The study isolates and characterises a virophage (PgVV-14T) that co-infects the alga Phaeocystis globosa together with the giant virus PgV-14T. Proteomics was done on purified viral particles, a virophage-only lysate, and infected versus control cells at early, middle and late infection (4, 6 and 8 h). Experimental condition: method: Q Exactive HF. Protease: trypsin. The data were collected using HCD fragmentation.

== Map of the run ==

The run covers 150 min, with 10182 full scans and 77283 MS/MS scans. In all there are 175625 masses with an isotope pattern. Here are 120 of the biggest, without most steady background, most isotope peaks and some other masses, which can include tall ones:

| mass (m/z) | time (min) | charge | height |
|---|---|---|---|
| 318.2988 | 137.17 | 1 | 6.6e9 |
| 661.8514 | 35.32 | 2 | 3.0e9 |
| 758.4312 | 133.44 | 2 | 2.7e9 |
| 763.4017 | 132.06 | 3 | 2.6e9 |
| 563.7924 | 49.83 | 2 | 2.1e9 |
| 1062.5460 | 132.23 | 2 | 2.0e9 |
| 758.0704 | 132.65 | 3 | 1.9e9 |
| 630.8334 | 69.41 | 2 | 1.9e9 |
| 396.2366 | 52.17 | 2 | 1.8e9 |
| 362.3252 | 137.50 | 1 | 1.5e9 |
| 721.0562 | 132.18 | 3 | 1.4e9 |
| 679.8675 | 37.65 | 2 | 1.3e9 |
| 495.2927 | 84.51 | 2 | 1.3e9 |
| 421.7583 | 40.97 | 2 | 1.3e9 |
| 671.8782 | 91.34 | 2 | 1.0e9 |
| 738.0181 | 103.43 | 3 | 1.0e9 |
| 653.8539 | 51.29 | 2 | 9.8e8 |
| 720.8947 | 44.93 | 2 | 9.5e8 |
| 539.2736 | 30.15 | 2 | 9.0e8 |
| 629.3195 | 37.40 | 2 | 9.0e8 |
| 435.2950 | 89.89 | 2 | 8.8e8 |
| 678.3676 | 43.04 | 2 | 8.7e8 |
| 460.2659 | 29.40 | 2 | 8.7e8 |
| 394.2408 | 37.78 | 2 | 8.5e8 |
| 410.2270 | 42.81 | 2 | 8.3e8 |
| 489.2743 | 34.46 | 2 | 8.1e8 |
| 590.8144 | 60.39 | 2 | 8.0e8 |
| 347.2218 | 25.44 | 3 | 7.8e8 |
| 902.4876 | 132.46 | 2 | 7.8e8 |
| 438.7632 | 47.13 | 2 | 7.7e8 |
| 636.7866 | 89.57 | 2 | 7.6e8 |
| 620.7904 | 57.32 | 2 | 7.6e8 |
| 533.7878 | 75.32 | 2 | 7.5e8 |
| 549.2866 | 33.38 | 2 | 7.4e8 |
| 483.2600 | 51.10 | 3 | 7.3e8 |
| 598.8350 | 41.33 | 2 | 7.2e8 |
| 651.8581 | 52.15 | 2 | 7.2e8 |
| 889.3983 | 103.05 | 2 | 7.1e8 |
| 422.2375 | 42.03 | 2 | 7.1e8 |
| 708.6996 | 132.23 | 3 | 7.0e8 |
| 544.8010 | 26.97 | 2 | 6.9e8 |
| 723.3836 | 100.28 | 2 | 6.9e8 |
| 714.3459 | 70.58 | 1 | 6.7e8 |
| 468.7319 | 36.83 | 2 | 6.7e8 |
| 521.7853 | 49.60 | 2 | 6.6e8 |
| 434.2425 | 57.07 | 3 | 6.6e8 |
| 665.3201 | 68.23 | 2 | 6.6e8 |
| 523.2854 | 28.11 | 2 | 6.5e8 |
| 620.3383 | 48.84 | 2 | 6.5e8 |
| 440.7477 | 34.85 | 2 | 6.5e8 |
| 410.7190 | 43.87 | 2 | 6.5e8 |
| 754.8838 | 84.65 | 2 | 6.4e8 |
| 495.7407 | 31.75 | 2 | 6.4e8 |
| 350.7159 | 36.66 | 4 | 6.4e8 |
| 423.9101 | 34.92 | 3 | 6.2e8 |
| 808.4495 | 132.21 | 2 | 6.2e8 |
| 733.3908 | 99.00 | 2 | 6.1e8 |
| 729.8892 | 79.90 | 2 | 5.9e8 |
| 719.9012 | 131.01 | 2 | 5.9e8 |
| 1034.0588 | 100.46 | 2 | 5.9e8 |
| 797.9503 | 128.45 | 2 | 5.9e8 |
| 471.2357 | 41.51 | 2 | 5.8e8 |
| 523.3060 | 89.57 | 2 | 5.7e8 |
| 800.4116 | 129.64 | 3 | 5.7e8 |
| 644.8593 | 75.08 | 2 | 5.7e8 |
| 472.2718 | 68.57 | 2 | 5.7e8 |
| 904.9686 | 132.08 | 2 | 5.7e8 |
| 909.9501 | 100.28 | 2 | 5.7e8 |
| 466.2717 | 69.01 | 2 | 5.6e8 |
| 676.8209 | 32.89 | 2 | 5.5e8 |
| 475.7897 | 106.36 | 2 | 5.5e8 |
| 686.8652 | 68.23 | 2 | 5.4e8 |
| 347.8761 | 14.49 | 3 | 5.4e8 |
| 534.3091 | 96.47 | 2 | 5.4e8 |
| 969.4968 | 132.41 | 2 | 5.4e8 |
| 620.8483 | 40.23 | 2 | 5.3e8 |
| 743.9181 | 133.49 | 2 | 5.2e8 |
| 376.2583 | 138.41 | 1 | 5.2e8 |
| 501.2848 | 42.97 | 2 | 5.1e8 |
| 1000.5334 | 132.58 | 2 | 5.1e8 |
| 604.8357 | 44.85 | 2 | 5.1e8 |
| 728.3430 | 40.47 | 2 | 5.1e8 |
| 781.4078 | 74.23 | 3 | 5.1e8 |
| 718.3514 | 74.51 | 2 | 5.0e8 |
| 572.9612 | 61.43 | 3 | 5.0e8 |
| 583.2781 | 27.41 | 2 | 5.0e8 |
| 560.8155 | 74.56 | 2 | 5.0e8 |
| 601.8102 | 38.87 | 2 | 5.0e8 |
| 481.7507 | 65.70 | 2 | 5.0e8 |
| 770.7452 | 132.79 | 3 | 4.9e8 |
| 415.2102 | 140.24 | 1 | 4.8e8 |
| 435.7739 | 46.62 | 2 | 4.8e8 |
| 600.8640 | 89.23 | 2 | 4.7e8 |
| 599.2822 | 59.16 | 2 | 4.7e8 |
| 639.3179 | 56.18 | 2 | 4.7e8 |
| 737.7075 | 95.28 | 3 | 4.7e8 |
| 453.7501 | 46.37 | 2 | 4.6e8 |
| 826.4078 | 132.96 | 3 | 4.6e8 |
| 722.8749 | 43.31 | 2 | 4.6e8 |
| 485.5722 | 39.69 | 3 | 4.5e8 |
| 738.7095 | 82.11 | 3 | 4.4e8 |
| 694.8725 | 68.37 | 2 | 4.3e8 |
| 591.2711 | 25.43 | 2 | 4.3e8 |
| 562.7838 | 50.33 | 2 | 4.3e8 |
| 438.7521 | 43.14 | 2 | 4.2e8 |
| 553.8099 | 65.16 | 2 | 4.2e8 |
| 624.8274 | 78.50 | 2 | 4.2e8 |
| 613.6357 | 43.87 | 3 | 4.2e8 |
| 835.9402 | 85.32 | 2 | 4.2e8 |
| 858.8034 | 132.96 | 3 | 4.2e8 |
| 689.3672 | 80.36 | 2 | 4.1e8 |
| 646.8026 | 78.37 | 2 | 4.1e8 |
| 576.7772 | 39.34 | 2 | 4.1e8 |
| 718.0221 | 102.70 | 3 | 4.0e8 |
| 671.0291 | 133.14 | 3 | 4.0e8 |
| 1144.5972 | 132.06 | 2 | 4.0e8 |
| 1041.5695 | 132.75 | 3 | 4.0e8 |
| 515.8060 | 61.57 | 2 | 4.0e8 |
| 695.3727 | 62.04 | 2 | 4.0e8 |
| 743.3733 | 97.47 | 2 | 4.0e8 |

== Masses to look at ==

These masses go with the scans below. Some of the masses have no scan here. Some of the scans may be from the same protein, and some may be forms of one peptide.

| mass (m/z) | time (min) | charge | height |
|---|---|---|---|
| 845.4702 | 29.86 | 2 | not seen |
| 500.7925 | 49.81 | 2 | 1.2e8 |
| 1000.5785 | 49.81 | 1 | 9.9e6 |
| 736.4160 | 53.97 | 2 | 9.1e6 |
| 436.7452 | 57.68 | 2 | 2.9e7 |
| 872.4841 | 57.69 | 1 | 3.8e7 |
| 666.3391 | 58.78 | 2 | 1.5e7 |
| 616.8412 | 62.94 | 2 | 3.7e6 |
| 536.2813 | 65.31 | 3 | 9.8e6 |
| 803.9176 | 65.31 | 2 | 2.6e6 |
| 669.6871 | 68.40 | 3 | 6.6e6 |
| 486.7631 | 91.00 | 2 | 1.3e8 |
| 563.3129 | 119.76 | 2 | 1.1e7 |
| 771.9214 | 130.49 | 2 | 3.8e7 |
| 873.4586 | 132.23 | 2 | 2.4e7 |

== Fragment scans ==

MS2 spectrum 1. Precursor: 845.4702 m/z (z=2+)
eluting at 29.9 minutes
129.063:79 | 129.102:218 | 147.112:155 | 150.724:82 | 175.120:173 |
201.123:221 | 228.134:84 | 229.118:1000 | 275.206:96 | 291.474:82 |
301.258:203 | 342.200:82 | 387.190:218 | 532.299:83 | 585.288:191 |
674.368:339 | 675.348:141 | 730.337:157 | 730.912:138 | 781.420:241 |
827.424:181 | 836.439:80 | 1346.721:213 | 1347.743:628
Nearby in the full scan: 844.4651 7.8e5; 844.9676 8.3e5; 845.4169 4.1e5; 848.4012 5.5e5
Candidate: unassigned

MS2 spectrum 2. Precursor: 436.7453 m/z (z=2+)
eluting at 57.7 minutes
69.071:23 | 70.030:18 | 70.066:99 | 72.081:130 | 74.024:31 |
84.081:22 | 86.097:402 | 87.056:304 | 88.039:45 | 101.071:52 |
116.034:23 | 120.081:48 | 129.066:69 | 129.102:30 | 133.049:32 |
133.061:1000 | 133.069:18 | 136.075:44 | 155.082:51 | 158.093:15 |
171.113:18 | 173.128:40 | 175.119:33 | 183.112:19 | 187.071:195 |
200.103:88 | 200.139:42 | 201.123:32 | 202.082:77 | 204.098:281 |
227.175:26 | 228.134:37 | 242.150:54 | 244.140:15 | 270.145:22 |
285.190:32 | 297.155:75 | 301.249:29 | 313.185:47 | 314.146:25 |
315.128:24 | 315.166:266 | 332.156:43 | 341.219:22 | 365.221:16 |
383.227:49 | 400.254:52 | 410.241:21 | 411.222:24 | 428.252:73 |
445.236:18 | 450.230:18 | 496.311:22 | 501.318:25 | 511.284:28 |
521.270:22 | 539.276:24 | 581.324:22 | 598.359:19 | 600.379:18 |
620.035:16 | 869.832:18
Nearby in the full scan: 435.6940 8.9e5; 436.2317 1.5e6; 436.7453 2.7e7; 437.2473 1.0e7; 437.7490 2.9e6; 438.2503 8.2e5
Candidate: ISNLLGAAN (95%)
Source protein: ATP synthase subunit delta, chloroplastic (atpD, R9ZSD9, Phaeocystis globosa)
Assigned peaks:
m/z 86.097: imm(L/I)
m/z 87.056: imm(N)
m/z 101.071: GA-CO internal
m/z 116.034: y1-NH3
m/z 129.066: GA internal
m/z 133.061: y1
m/z 171.113: LG internal
m/z 173.128: a2
m/z 183.112: b2-H2O
m/z 187.071: y2-NH3
m/z 200.103: GAA internal
m/z 200.139: NL-CO internal
m/z 201.123: b2
m/z 202.082: SN internal
m/z 204.098: y2
m/z 227.175: LL internal
m/z 228.134: NL internal
m/z 242.150: LGA internal
m/z 297.155: b3-H2O
m/z 313.185: LGAA internal
m/z 314.146: y4-H2O
m/z 315.128: y4-NH3
m/z 315.166: b3
m/z 332.156: y4
m/z 341.219: NLL internal
m/z 400.254: a4
m/z 410.241: b4-H2O
m/z 411.222: b4-NH3
m/z 428.252: b4
m/z 445.236: y5
m/z 581.324: b6-NH3
m/z 598.359: b6

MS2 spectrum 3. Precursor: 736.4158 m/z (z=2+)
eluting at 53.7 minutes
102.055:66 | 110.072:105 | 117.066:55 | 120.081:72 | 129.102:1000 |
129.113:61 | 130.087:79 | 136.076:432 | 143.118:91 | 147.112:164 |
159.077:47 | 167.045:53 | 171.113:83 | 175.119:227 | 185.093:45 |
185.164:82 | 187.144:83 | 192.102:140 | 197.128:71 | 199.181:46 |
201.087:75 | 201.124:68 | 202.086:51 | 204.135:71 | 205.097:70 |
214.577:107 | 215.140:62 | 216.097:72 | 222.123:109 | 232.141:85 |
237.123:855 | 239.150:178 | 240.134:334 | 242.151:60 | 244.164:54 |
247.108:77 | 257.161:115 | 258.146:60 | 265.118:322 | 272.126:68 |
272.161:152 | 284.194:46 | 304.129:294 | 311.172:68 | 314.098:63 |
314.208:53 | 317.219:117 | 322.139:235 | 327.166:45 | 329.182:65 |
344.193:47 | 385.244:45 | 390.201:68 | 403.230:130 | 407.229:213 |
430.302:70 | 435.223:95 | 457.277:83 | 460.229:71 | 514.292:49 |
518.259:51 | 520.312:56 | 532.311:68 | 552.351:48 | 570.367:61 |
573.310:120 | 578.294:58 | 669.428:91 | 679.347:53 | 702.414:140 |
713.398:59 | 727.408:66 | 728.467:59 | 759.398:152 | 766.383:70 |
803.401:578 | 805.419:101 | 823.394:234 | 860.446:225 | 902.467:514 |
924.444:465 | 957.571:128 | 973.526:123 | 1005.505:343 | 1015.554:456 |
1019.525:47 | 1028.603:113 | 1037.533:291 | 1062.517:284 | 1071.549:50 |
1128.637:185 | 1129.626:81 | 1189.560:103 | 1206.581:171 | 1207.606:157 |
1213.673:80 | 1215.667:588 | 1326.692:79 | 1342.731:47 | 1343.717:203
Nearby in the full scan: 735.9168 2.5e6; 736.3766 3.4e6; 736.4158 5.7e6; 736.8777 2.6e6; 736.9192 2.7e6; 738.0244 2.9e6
Candidate: KENAATQGLQLGLK isolated at M+1 (75%) or KEN[Deamidated]AATQGLQLGLK (5%)
Deamidation and a 13C precursor both add about 1 Da.
Source protein: PDZ domain-containing protein (PANT1444_LOCUS1333, A0A7S0H6K3, Phaeocystis antarctica), if the peptide is right
Assigned peaks, assuming the first:
m/z 102.055: imm(E)
m/z 129.102: y1-H2O
m/z 130.087: y1-NH3
m/z 147.112: y1
m/z 240.134: b2-H2O
m/z 258.146: b2
m/z 317.219: y3
m/z 344.193: a3
m/z 430.302: y4
m/z 727.408: p-NH3(2+)
m/z 728.467: y7
m/z 957.571: y9
m/z 1028.603: y10
m/z 1213.673: y12
m/z 1342.731: y13

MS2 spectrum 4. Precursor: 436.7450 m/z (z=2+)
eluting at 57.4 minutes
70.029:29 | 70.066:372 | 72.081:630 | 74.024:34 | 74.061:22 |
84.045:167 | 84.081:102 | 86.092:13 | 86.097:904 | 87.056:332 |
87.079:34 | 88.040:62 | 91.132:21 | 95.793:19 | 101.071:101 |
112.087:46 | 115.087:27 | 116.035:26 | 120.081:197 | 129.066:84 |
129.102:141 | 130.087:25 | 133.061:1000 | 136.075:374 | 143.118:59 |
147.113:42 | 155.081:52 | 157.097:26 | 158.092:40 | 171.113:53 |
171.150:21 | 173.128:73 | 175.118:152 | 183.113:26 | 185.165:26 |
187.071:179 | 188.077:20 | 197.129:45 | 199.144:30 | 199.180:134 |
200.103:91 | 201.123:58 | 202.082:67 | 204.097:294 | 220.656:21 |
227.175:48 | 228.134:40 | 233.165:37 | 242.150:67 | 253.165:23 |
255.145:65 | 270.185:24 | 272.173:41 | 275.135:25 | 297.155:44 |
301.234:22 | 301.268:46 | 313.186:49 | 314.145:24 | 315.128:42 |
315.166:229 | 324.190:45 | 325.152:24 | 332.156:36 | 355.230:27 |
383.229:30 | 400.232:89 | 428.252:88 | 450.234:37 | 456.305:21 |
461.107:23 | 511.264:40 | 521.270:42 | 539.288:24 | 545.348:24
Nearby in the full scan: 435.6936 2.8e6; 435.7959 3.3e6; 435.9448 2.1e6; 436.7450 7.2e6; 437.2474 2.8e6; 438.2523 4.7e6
Same precursor as scan 2 and at about the same time. The peaks in common include that scan's b2, b3, b4, y1, y2 and y4.
Candidate: ISNLLGAAN (95%)
Source protein: ATP synthase subunit delta, chloroplastic (atpD, R9ZSD9, Phaeocystis globosa)
Assigned peaks:
m/z 86.097: imm(L/I)
m/z 87.056: imm(N)
m/z 116.035: y1-NH3
m/z 133.061: y1
m/z 173.128: a2
m/z 183.113: b2-H2O
m/z 187.071: y2-NH3
m/z 188.077: y2-NH3 isotope
m/z 200.103: GAA internal
m/z 201.123: b2
m/z 204.097: y2
m/z 242.150: LGA internal
m/z 275.135: y3
m/z 297.155: b3-H2O
m/z 313.186: LGAA internal
m/z 314.145: y4-H2O
m/z 315.128: y4-NH3
m/z 315.166: b3
m/z 332.156: y4
m/z 428.252: b4

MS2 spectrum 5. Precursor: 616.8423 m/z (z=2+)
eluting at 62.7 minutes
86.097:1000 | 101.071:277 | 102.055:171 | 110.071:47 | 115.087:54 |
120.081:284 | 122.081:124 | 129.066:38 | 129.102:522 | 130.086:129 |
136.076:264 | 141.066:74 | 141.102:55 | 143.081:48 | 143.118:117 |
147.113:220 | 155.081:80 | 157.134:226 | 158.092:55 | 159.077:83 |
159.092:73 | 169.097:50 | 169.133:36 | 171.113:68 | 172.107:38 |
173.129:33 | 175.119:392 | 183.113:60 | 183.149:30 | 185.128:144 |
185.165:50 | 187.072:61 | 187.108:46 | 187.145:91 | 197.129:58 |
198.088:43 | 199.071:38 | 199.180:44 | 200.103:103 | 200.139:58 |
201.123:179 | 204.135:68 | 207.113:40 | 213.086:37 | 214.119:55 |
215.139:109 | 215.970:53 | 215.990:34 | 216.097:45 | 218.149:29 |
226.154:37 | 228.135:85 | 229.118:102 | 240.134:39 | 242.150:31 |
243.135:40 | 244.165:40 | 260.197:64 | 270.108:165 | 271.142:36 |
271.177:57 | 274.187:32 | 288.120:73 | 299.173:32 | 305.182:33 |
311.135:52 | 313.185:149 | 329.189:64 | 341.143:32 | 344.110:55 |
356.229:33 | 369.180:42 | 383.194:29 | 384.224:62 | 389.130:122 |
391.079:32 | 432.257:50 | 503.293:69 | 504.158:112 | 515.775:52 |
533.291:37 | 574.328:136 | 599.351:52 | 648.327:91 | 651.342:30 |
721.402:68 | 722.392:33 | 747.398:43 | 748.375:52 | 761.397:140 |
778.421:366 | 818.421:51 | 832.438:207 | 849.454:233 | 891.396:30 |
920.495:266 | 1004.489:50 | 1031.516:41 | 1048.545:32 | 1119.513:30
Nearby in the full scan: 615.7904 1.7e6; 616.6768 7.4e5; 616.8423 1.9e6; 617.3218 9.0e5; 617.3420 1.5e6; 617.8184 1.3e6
Candidate: no reliable match

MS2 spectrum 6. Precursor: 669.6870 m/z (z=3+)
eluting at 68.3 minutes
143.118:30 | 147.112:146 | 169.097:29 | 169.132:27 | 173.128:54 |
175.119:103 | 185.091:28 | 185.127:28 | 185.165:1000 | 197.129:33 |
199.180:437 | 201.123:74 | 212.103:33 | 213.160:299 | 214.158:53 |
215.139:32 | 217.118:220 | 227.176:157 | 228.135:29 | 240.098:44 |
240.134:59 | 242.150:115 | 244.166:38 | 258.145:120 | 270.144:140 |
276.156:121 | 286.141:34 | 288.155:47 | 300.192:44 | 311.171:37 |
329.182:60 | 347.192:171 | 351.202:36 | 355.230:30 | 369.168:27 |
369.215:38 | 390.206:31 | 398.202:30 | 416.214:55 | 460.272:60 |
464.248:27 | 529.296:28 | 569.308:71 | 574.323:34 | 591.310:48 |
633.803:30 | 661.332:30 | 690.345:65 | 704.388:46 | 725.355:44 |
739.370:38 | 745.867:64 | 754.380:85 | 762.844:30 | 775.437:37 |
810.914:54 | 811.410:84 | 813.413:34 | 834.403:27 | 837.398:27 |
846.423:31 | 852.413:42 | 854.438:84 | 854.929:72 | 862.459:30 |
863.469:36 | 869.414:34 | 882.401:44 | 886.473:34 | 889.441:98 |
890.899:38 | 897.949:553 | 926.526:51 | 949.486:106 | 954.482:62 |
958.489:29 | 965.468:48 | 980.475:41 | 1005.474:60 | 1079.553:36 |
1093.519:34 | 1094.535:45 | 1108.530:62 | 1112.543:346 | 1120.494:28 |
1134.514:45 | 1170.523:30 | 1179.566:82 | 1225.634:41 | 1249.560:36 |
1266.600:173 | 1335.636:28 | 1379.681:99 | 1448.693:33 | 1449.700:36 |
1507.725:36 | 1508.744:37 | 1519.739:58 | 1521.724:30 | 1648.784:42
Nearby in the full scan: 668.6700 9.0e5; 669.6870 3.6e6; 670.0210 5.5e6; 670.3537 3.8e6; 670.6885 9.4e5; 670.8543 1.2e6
Candidate: no reliable match

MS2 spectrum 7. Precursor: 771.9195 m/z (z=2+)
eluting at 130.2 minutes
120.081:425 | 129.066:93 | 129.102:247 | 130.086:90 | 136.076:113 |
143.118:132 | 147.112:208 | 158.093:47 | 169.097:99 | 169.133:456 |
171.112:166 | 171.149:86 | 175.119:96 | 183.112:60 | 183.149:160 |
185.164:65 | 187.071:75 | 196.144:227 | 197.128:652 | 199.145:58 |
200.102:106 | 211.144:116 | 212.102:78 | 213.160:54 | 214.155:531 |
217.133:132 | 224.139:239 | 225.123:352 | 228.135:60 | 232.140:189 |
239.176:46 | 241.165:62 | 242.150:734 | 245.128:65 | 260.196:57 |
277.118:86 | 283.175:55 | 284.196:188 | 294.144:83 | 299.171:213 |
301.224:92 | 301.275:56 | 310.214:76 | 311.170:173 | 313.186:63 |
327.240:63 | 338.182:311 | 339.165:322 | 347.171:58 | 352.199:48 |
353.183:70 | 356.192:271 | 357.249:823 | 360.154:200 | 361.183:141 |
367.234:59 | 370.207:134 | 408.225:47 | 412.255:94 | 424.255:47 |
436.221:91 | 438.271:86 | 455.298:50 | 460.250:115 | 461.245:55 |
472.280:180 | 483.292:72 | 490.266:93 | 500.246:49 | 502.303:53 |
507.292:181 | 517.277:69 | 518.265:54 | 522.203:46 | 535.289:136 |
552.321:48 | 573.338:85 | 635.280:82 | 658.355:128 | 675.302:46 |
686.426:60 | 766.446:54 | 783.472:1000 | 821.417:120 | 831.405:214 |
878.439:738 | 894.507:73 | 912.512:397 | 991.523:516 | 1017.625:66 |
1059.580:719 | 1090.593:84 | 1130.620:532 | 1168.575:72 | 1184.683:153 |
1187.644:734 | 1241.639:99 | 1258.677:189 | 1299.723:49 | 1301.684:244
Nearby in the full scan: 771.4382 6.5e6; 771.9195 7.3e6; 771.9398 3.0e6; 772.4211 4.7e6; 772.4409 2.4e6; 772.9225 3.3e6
Candidate: no confident match

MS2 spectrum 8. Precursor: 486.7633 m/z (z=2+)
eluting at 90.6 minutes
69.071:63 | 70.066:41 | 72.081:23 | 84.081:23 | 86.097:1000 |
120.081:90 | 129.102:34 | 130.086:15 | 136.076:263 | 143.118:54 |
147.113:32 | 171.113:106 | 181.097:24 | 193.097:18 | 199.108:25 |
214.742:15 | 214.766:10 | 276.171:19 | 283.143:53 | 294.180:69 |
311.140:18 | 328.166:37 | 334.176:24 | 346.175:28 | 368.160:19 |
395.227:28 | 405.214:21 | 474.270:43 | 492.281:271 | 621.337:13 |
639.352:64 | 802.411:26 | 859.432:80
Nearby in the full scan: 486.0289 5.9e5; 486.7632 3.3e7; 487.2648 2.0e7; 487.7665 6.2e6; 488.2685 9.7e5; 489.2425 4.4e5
Candidate: IGYFPTFK (99%)
Source protein: Uncharacterized protein (PANT1444_LOCUS3171, A0A7S0E451, Phaeocystis antarctica)
Assigned peaks:
m/z 70.066: imm(P)
m/z 84.081: imm(K-NH3)
m/z 86.097: imm(L/I)
m/z 120.081: imm(F)
m/z 129.102: y1-H2O
m/z 130.086: y1-NH3
m/z 136.076: imm(Y)
m/z 143.118: a2
m/z 147.113: y1
m/z 171.113: b2
m/z 181.097: PT-H2O internal
m/z 199.108: PT internal
m/z 276.171: y2-H2O
m/z 283.143: YF-CO internal
m/z 294.180: y2
m/z 311.140: YF internal
m/z 328.166: FPT-H2O internal
m/z 334.176: b3
m/z 346.175: FPT internal
m/z 368.160: GYF internal
m/z 395.227: y3
m/z 474.270: y4-H2O
m/z 492.281: y4
m/z 621.337: y5-H2O
m/z 639.352: y5
m/z 802.411: y6
m/z 859.432: y7

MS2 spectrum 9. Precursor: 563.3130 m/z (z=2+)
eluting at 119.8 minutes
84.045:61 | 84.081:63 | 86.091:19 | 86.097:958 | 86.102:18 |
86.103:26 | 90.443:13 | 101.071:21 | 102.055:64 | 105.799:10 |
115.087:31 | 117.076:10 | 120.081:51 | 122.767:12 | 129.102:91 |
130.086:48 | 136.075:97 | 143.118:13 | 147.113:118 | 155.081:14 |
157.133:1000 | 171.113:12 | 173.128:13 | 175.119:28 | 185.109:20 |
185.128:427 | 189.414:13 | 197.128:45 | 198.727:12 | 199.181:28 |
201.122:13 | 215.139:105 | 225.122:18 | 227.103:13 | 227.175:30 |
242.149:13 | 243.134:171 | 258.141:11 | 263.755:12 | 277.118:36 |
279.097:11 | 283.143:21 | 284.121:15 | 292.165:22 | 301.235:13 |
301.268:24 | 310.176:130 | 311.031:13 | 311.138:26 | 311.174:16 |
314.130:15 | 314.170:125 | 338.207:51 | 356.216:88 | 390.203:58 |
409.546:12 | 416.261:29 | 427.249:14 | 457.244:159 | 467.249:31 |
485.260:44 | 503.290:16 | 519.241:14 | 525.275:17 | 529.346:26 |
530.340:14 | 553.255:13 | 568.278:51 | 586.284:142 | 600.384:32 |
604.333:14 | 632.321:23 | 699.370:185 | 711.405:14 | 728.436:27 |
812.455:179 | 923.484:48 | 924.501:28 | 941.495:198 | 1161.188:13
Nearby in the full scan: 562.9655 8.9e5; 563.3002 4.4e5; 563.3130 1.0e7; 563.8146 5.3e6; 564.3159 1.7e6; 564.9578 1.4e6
Candidate: AIELLEFYK (99%)
Source protein: transketolase (PANT1444_LOCUS1571, A0A7S0E1X1, Phaeocystis antarctica)
Assigned peaks:
m/z 84.045: imm(E-H2O)
m/z 84.081: imm(K-NH3)
m/z 86.097: imm(L/I)
m/z 102.055: imm(E)
m/z 120.081: imm(F)
m/z 129.102: y1-H2O
m/z 130.086: y1-NH3
m/z 136.075: imm(Y)
m/z 147.113: y1
m/z 157.133: a2
m/z 185.128: b2
m/z 199.181: LL-CO internal
m/z 215.139: IE-CO internal
m/z 225.122: IE-H2O internal
m/z 227.175: LL internal
m/z 243.134: IE internal
m/z 277.118: EF internal
m/z 283.143: FY-CO internal
m/z 292.165: y2-H2O
m/z 310.176: y2
m/z 311.138: FY internal
m/z 314.170: b3
m/z 338.207: IEL-H2O internal
m/z 356.216: IEL internal
m/z 390.203: LEF internal
m/z 457.244: y3
m/z 485.260: ELLE internal
m/z 568.278: y4-H2O
m/z 586.284: y4
m/z 699.370: y5
m/z 812.455: y6
m/z 923.484: y7-H2O
m/z 941.495: y7

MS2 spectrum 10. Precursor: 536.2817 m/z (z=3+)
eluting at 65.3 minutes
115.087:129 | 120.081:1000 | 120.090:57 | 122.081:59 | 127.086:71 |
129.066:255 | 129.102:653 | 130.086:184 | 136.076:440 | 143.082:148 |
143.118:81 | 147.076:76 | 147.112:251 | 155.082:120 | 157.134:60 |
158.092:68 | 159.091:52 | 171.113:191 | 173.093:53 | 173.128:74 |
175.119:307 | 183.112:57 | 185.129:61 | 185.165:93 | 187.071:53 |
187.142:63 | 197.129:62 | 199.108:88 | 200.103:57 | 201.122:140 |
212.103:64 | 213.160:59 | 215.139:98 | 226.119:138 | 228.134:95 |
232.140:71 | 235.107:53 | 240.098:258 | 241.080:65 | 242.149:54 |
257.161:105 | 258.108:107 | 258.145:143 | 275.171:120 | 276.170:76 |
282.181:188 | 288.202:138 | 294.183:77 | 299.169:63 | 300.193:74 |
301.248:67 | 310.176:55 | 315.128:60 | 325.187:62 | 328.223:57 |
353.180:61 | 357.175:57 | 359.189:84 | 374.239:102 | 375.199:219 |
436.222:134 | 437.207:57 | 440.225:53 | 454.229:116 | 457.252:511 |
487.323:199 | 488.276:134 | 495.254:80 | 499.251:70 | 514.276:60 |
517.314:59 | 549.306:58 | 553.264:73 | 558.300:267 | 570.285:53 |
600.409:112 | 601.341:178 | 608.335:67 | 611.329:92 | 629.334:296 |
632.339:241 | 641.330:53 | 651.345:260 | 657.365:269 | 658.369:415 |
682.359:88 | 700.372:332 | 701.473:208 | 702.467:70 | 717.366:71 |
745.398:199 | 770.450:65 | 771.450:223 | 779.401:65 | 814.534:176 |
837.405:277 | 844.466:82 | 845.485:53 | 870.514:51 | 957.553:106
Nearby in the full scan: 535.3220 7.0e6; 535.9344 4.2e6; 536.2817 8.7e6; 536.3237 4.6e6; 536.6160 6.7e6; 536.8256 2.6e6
Candidate: FKGALDFQAATPQGR (99%)
Source protein: transketolase (PANT1444_LOCUS1571, A0A7S0E1X1, Phaeocystis antarctica)
Assigned peaks:
m/z 120.081: imm(F)
m/z 158.092: y1-NH3
m/z 175.119: y1
m/z 232.140: y2
m/z 242.149: GAL internal
m/z 257.161: KGA internal
m/z 276.170: b2
m/z 357.175: GALD internal
m/z 440.225: y4-NH3
m/z 454.229: b8(2+)
m/z 457.252: y4
m/z 517.314: b5
m/z 558.300: y5
m/z 611.329: y6-H2O
m/z 629.334: y6
m/z 632.339: b6
m/z 682.359: y7-H2O
m/z 700.372: y7
m/z 779.401: b7

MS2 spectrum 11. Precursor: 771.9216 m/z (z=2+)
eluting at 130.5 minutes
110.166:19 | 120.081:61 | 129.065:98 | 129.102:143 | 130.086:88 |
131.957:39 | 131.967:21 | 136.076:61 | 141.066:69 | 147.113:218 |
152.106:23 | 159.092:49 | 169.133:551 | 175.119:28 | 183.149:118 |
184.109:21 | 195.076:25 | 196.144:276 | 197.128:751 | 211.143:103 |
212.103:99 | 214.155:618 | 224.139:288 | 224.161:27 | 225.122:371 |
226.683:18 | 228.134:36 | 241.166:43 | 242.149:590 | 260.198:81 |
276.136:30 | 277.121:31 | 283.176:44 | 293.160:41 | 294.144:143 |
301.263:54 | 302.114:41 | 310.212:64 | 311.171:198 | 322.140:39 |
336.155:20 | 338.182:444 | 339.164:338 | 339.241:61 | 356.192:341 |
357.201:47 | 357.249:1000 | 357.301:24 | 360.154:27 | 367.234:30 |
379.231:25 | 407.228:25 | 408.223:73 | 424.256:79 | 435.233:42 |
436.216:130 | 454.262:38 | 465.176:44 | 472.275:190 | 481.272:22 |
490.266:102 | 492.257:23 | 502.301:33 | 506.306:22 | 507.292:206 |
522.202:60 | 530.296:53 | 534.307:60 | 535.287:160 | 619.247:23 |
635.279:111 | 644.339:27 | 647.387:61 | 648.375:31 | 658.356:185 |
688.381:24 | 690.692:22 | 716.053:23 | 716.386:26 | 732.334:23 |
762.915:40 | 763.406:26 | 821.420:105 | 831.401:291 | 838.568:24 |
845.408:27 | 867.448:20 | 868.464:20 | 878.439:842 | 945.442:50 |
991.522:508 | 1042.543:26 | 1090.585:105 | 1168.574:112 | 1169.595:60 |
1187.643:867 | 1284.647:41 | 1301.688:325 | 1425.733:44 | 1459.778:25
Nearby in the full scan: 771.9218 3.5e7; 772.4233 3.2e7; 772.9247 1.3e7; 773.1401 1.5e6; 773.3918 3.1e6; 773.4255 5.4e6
Candidate: unknown

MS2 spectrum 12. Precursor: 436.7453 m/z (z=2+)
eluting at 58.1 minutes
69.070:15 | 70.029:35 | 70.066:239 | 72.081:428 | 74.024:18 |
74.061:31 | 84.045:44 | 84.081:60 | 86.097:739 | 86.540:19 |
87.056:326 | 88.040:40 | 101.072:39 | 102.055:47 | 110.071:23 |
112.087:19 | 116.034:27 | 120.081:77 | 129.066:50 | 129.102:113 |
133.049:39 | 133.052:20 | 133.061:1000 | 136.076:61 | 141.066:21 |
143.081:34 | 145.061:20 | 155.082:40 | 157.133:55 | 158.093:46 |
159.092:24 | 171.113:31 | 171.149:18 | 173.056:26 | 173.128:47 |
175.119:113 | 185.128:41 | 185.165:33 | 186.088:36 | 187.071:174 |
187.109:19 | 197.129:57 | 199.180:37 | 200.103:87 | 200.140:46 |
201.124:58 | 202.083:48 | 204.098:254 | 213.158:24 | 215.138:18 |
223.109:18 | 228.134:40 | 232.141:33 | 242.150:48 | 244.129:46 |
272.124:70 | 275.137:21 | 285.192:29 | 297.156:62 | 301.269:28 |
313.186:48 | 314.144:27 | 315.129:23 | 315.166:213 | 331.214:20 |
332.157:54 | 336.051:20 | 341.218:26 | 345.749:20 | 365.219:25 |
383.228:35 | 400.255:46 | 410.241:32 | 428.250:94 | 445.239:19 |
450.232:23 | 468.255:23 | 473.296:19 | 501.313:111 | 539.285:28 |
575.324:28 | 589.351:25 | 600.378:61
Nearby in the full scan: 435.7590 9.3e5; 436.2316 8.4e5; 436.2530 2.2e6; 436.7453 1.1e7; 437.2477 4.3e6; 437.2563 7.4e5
Same precursor as scan 2 and at about the same time. The peaks in common include scan 2's b2, b3, b4, y1, y2, y4 and y5.
Candidate: ISNLLGAAN (98%)
Source protein: ATP synthase subunit delta, chloroplastic (atpD, R9ZSD9, Phaeocystis globosa)
Assigned peaks:
m/z 86.097: imm(L/I)
m/z 87.056: imm(N)
m/z 101.072: GA-CO internal
m/z 116.034: y1-NH3
m/z 129.066: GA internal
m/z 133.061: y1
m/z 143.081: AA internal
m/z 171.113: LG internal
m/z 173.128: a2
m/z 186.088: y2-H2O
m/z 187.071: y2-NH3
m/z 200.103: GAA internal
m/z 200.140: NL-CO internal
m/z 201.124: b2
m/z 202.083: SN internal
m/z 204.098: y2
m/z 228.134: NL internal
m/z 242.150: LGA internal
m/z 275.137: y3
m/z 297.156: b3-H2O
m/z 313.186: LGAA internal
m/z 314.144: y4-H2O
m/z 315.129: y4-NH3
m/z 315.166: b3
m/z 332.157: y4
m/z 341.218: NLL internal
m/z 400.255: a4
m/z 410.241: b4-H2O
m/z 428.250: b4
m/z 445.239: y5

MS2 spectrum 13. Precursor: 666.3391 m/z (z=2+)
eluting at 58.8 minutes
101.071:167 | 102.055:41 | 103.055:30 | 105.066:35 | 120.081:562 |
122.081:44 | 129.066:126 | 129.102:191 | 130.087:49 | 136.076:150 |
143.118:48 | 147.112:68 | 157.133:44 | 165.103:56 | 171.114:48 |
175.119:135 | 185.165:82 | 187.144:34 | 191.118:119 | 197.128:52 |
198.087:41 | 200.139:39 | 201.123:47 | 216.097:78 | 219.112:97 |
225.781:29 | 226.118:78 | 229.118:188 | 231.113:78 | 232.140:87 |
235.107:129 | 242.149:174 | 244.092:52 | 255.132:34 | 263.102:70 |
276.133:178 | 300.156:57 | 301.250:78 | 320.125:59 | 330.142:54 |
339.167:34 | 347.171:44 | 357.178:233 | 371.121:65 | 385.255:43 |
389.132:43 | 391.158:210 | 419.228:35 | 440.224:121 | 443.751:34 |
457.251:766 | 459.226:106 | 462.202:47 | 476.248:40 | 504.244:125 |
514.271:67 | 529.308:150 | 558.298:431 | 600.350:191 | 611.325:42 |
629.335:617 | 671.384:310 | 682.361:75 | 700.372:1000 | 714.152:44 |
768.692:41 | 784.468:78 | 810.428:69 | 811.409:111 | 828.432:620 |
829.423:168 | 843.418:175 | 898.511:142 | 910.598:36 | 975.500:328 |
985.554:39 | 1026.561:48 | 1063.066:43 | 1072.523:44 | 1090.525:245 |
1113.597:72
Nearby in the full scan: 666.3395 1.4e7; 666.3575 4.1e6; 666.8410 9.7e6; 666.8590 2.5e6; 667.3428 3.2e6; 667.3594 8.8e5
Compared with scan 10, the neutral mass is about 275.16 Da lighter. The peaks in common include scan 10's y1, y2, y4, y5, y6 and y7. Shifted by that mass: scan 10's b5 to 242.149 (b3 here), b6 to 357.178 (b4 here), b7 to 504.244 (b5 here).
Candidate: GALDFQAATPQGR (99%)
Source protein: transketolase (PANT1444_LOCUS1571, A0A7S0E1X1, Phaeocystis antarctica)
Assigned peaks:
m/z 101.071: a2
m/z 120.081: imm(F)
m/z 129.066: b2
m/z 175.119: y1
m/z 201.123: LD-CO internal
m/z 226.118: PQ internal
m/z 229.118: LD internal
m/z 232.140: y2
m/z 235.107: DF-CO internal
m/z 242.149: b3
m/z 263.102: DF internal
m/z 276.133: FQ internal
m/z 300.156: ALD internal
m/z 339.167: b4-H2O
m/z 347.171: FQA internal
m/z 357.178: b4
m/z 391.158: DFQ internal
m/z 440.224: y4-NH3
m/z 457.251: y4
m/z 476.248: a5
m/z 504.244: b5
m/z 558.298: y5
m/z 611.325: y6-H2O
m/z 629.335: y6
m/z 682.361: y7-H2O
m/z 700.372: y7
m/z 810.428: y8-H2O
m/z 811.409: y8-NH3
m/z 828.432: y8
m/z 975.500: y9
m/z 1072.523: y10-H2O
m/z 1090.525: y10

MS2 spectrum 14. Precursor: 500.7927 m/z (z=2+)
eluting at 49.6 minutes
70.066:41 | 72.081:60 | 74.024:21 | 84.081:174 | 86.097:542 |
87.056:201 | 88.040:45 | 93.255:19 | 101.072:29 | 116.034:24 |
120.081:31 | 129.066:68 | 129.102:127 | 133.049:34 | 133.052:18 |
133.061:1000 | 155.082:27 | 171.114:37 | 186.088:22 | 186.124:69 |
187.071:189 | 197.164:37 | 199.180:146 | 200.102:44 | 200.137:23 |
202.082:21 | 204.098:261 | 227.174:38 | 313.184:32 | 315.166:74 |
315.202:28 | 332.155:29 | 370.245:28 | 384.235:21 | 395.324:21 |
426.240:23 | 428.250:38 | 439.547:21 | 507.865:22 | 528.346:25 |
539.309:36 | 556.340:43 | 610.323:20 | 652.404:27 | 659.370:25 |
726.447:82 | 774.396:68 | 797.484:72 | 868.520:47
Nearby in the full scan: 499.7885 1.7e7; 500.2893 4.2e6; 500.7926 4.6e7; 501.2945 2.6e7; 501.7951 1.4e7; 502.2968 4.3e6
Against scan 2, this peptide measures about 128.09 Da heavier. Shared peaks include scan 2's y1, y2 and y4. Moved by the same mass: that scan's b4 to 556.340 (b5 here), b6 to 726.447 (b7 here).
Candidate: KISNLLGAAN (98%)
Source protein: ATP synthase subunit delta, chloroplastic (atpD, R9ZSD9, Phaeocystis globosa)
Assigned peaks:
m/z 84.081: imm(K-NH3)
m/z 86.097: imm(L/I)
m/z 87.056: imm(N)
m/z 101.072: GA-CO internal
m/z 116.034: y1-NH3
m/z 129.066: GA internal
m/z 133.061: y1
m/z 171.114: LG internal
m/z 186.088: y2-H2O
m/z 187.071: y2-NH3
m/z 199.180: LL-CO internal
m/z 200.102: GAA internal
m/z 202.082: SN internal
m/z 204.098: y2
m/z 227.174: LL internal
m/z 313.184: LGAA internal
m/z 315.166: ISN internal
m/z 332.155: y4
m/z 428.250: ISNL internal
m/z 528.346: a5
m/z 556.340: b5
m/z 652.404: b6-NH3
m/z 726.447: b7
m/z 797.484: b8
m/z 868.520: b9

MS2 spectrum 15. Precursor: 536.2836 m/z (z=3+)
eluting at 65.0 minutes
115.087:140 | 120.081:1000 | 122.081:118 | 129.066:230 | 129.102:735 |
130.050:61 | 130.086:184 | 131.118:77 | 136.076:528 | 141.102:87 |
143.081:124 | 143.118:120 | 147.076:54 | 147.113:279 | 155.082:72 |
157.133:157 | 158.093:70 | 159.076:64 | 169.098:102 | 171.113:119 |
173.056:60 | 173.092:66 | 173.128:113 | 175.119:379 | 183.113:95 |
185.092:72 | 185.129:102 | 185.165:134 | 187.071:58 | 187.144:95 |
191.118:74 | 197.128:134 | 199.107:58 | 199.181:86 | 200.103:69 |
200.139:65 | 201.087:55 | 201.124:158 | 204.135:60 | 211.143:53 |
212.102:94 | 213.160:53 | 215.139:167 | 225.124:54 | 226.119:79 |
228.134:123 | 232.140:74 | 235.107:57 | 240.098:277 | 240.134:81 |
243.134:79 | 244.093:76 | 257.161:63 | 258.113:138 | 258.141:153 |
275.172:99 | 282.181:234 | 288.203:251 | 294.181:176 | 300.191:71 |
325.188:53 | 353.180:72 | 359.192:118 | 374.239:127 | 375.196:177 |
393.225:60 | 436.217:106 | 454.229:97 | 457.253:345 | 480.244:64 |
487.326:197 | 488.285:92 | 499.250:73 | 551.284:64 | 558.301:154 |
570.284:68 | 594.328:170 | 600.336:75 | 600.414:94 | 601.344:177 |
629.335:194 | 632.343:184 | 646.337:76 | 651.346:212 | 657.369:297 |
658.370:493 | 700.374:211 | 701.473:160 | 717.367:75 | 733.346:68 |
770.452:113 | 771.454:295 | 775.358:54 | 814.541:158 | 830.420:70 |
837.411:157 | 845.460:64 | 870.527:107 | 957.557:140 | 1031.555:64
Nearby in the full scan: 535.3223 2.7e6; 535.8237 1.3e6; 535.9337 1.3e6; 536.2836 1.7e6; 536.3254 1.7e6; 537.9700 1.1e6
The same precursor as scan 10 and at about the same time. Recurring here: scan 10's b6, y1, y2, y4, y5, y6 and y7.
Candidate: FKGALDFQAATPQGR (99%)
Source protein: transketolase (PANT1444_LOCUS1571, A0A7S0E1X1, Phaeocystis antarctica)
Assigned peaks:
m/z 120.081: imm(F)
m/z 158.093: y1-NH3
m/z 175.119: y1
m/z 232.140: y2
m/z 457.253: y4
m/z 558.301: y5
m/z 629.335: y6
m/z 632.343: b6
m/z 700.374: y7

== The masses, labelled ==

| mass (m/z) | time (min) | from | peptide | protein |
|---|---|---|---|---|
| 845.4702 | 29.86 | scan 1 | unassigned | - |
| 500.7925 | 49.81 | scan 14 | KISNLLGAAN | atpD |
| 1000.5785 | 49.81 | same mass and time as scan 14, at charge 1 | KISNLLGAAN | atpD |
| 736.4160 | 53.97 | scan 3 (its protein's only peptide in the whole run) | KENAATQGLQLGLK isolated at M+1 (uncertain) | PDZ domain-containing protein (A0A7S0H6K3), if the peptide is right (rests on one peptide) |
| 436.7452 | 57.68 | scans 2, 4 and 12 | ISNLLGAAN | atpD |
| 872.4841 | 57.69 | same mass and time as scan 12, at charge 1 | ISNLLGAAN | atpD |
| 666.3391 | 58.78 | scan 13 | GALDFQAATPQGR | transketolase (A0A7S0E1X1) |
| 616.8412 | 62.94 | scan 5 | unassigned | - |
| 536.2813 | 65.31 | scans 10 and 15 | FKGALDFQAATPQGR | transketolase (A0A7S0E1X1) |
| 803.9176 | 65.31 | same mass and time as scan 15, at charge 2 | FKGALDFQAATPQGR | transketolase (A0A7S0E1X1) |
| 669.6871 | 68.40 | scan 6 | unassigned | - |
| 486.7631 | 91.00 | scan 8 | IGYFPTFK | Uncharacterized protein (A0A7S0E451) |
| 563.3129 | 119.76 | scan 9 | AIELLEFYK | transketolase (A0A7S0E1X1) |
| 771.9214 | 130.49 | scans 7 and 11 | unassigned | - |
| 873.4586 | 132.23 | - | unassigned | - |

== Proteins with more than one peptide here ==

- Scans 2, 4, 12 and 14: 2 peptides of ATP synthase subunit delta, chloroplastic (atpD, R9ZSD9, Phaeocystis globosa). These scans cover residues 174-183 of its 183 residues.
- Scans 9, 10, 13 and 15: 3 peptides of transketolase (PANT1444_LOCUS1571, A0A7S0E1X1, Phaeocystis antarctica). These scans cover residues 470-484 and 741-749 of its 763 residues.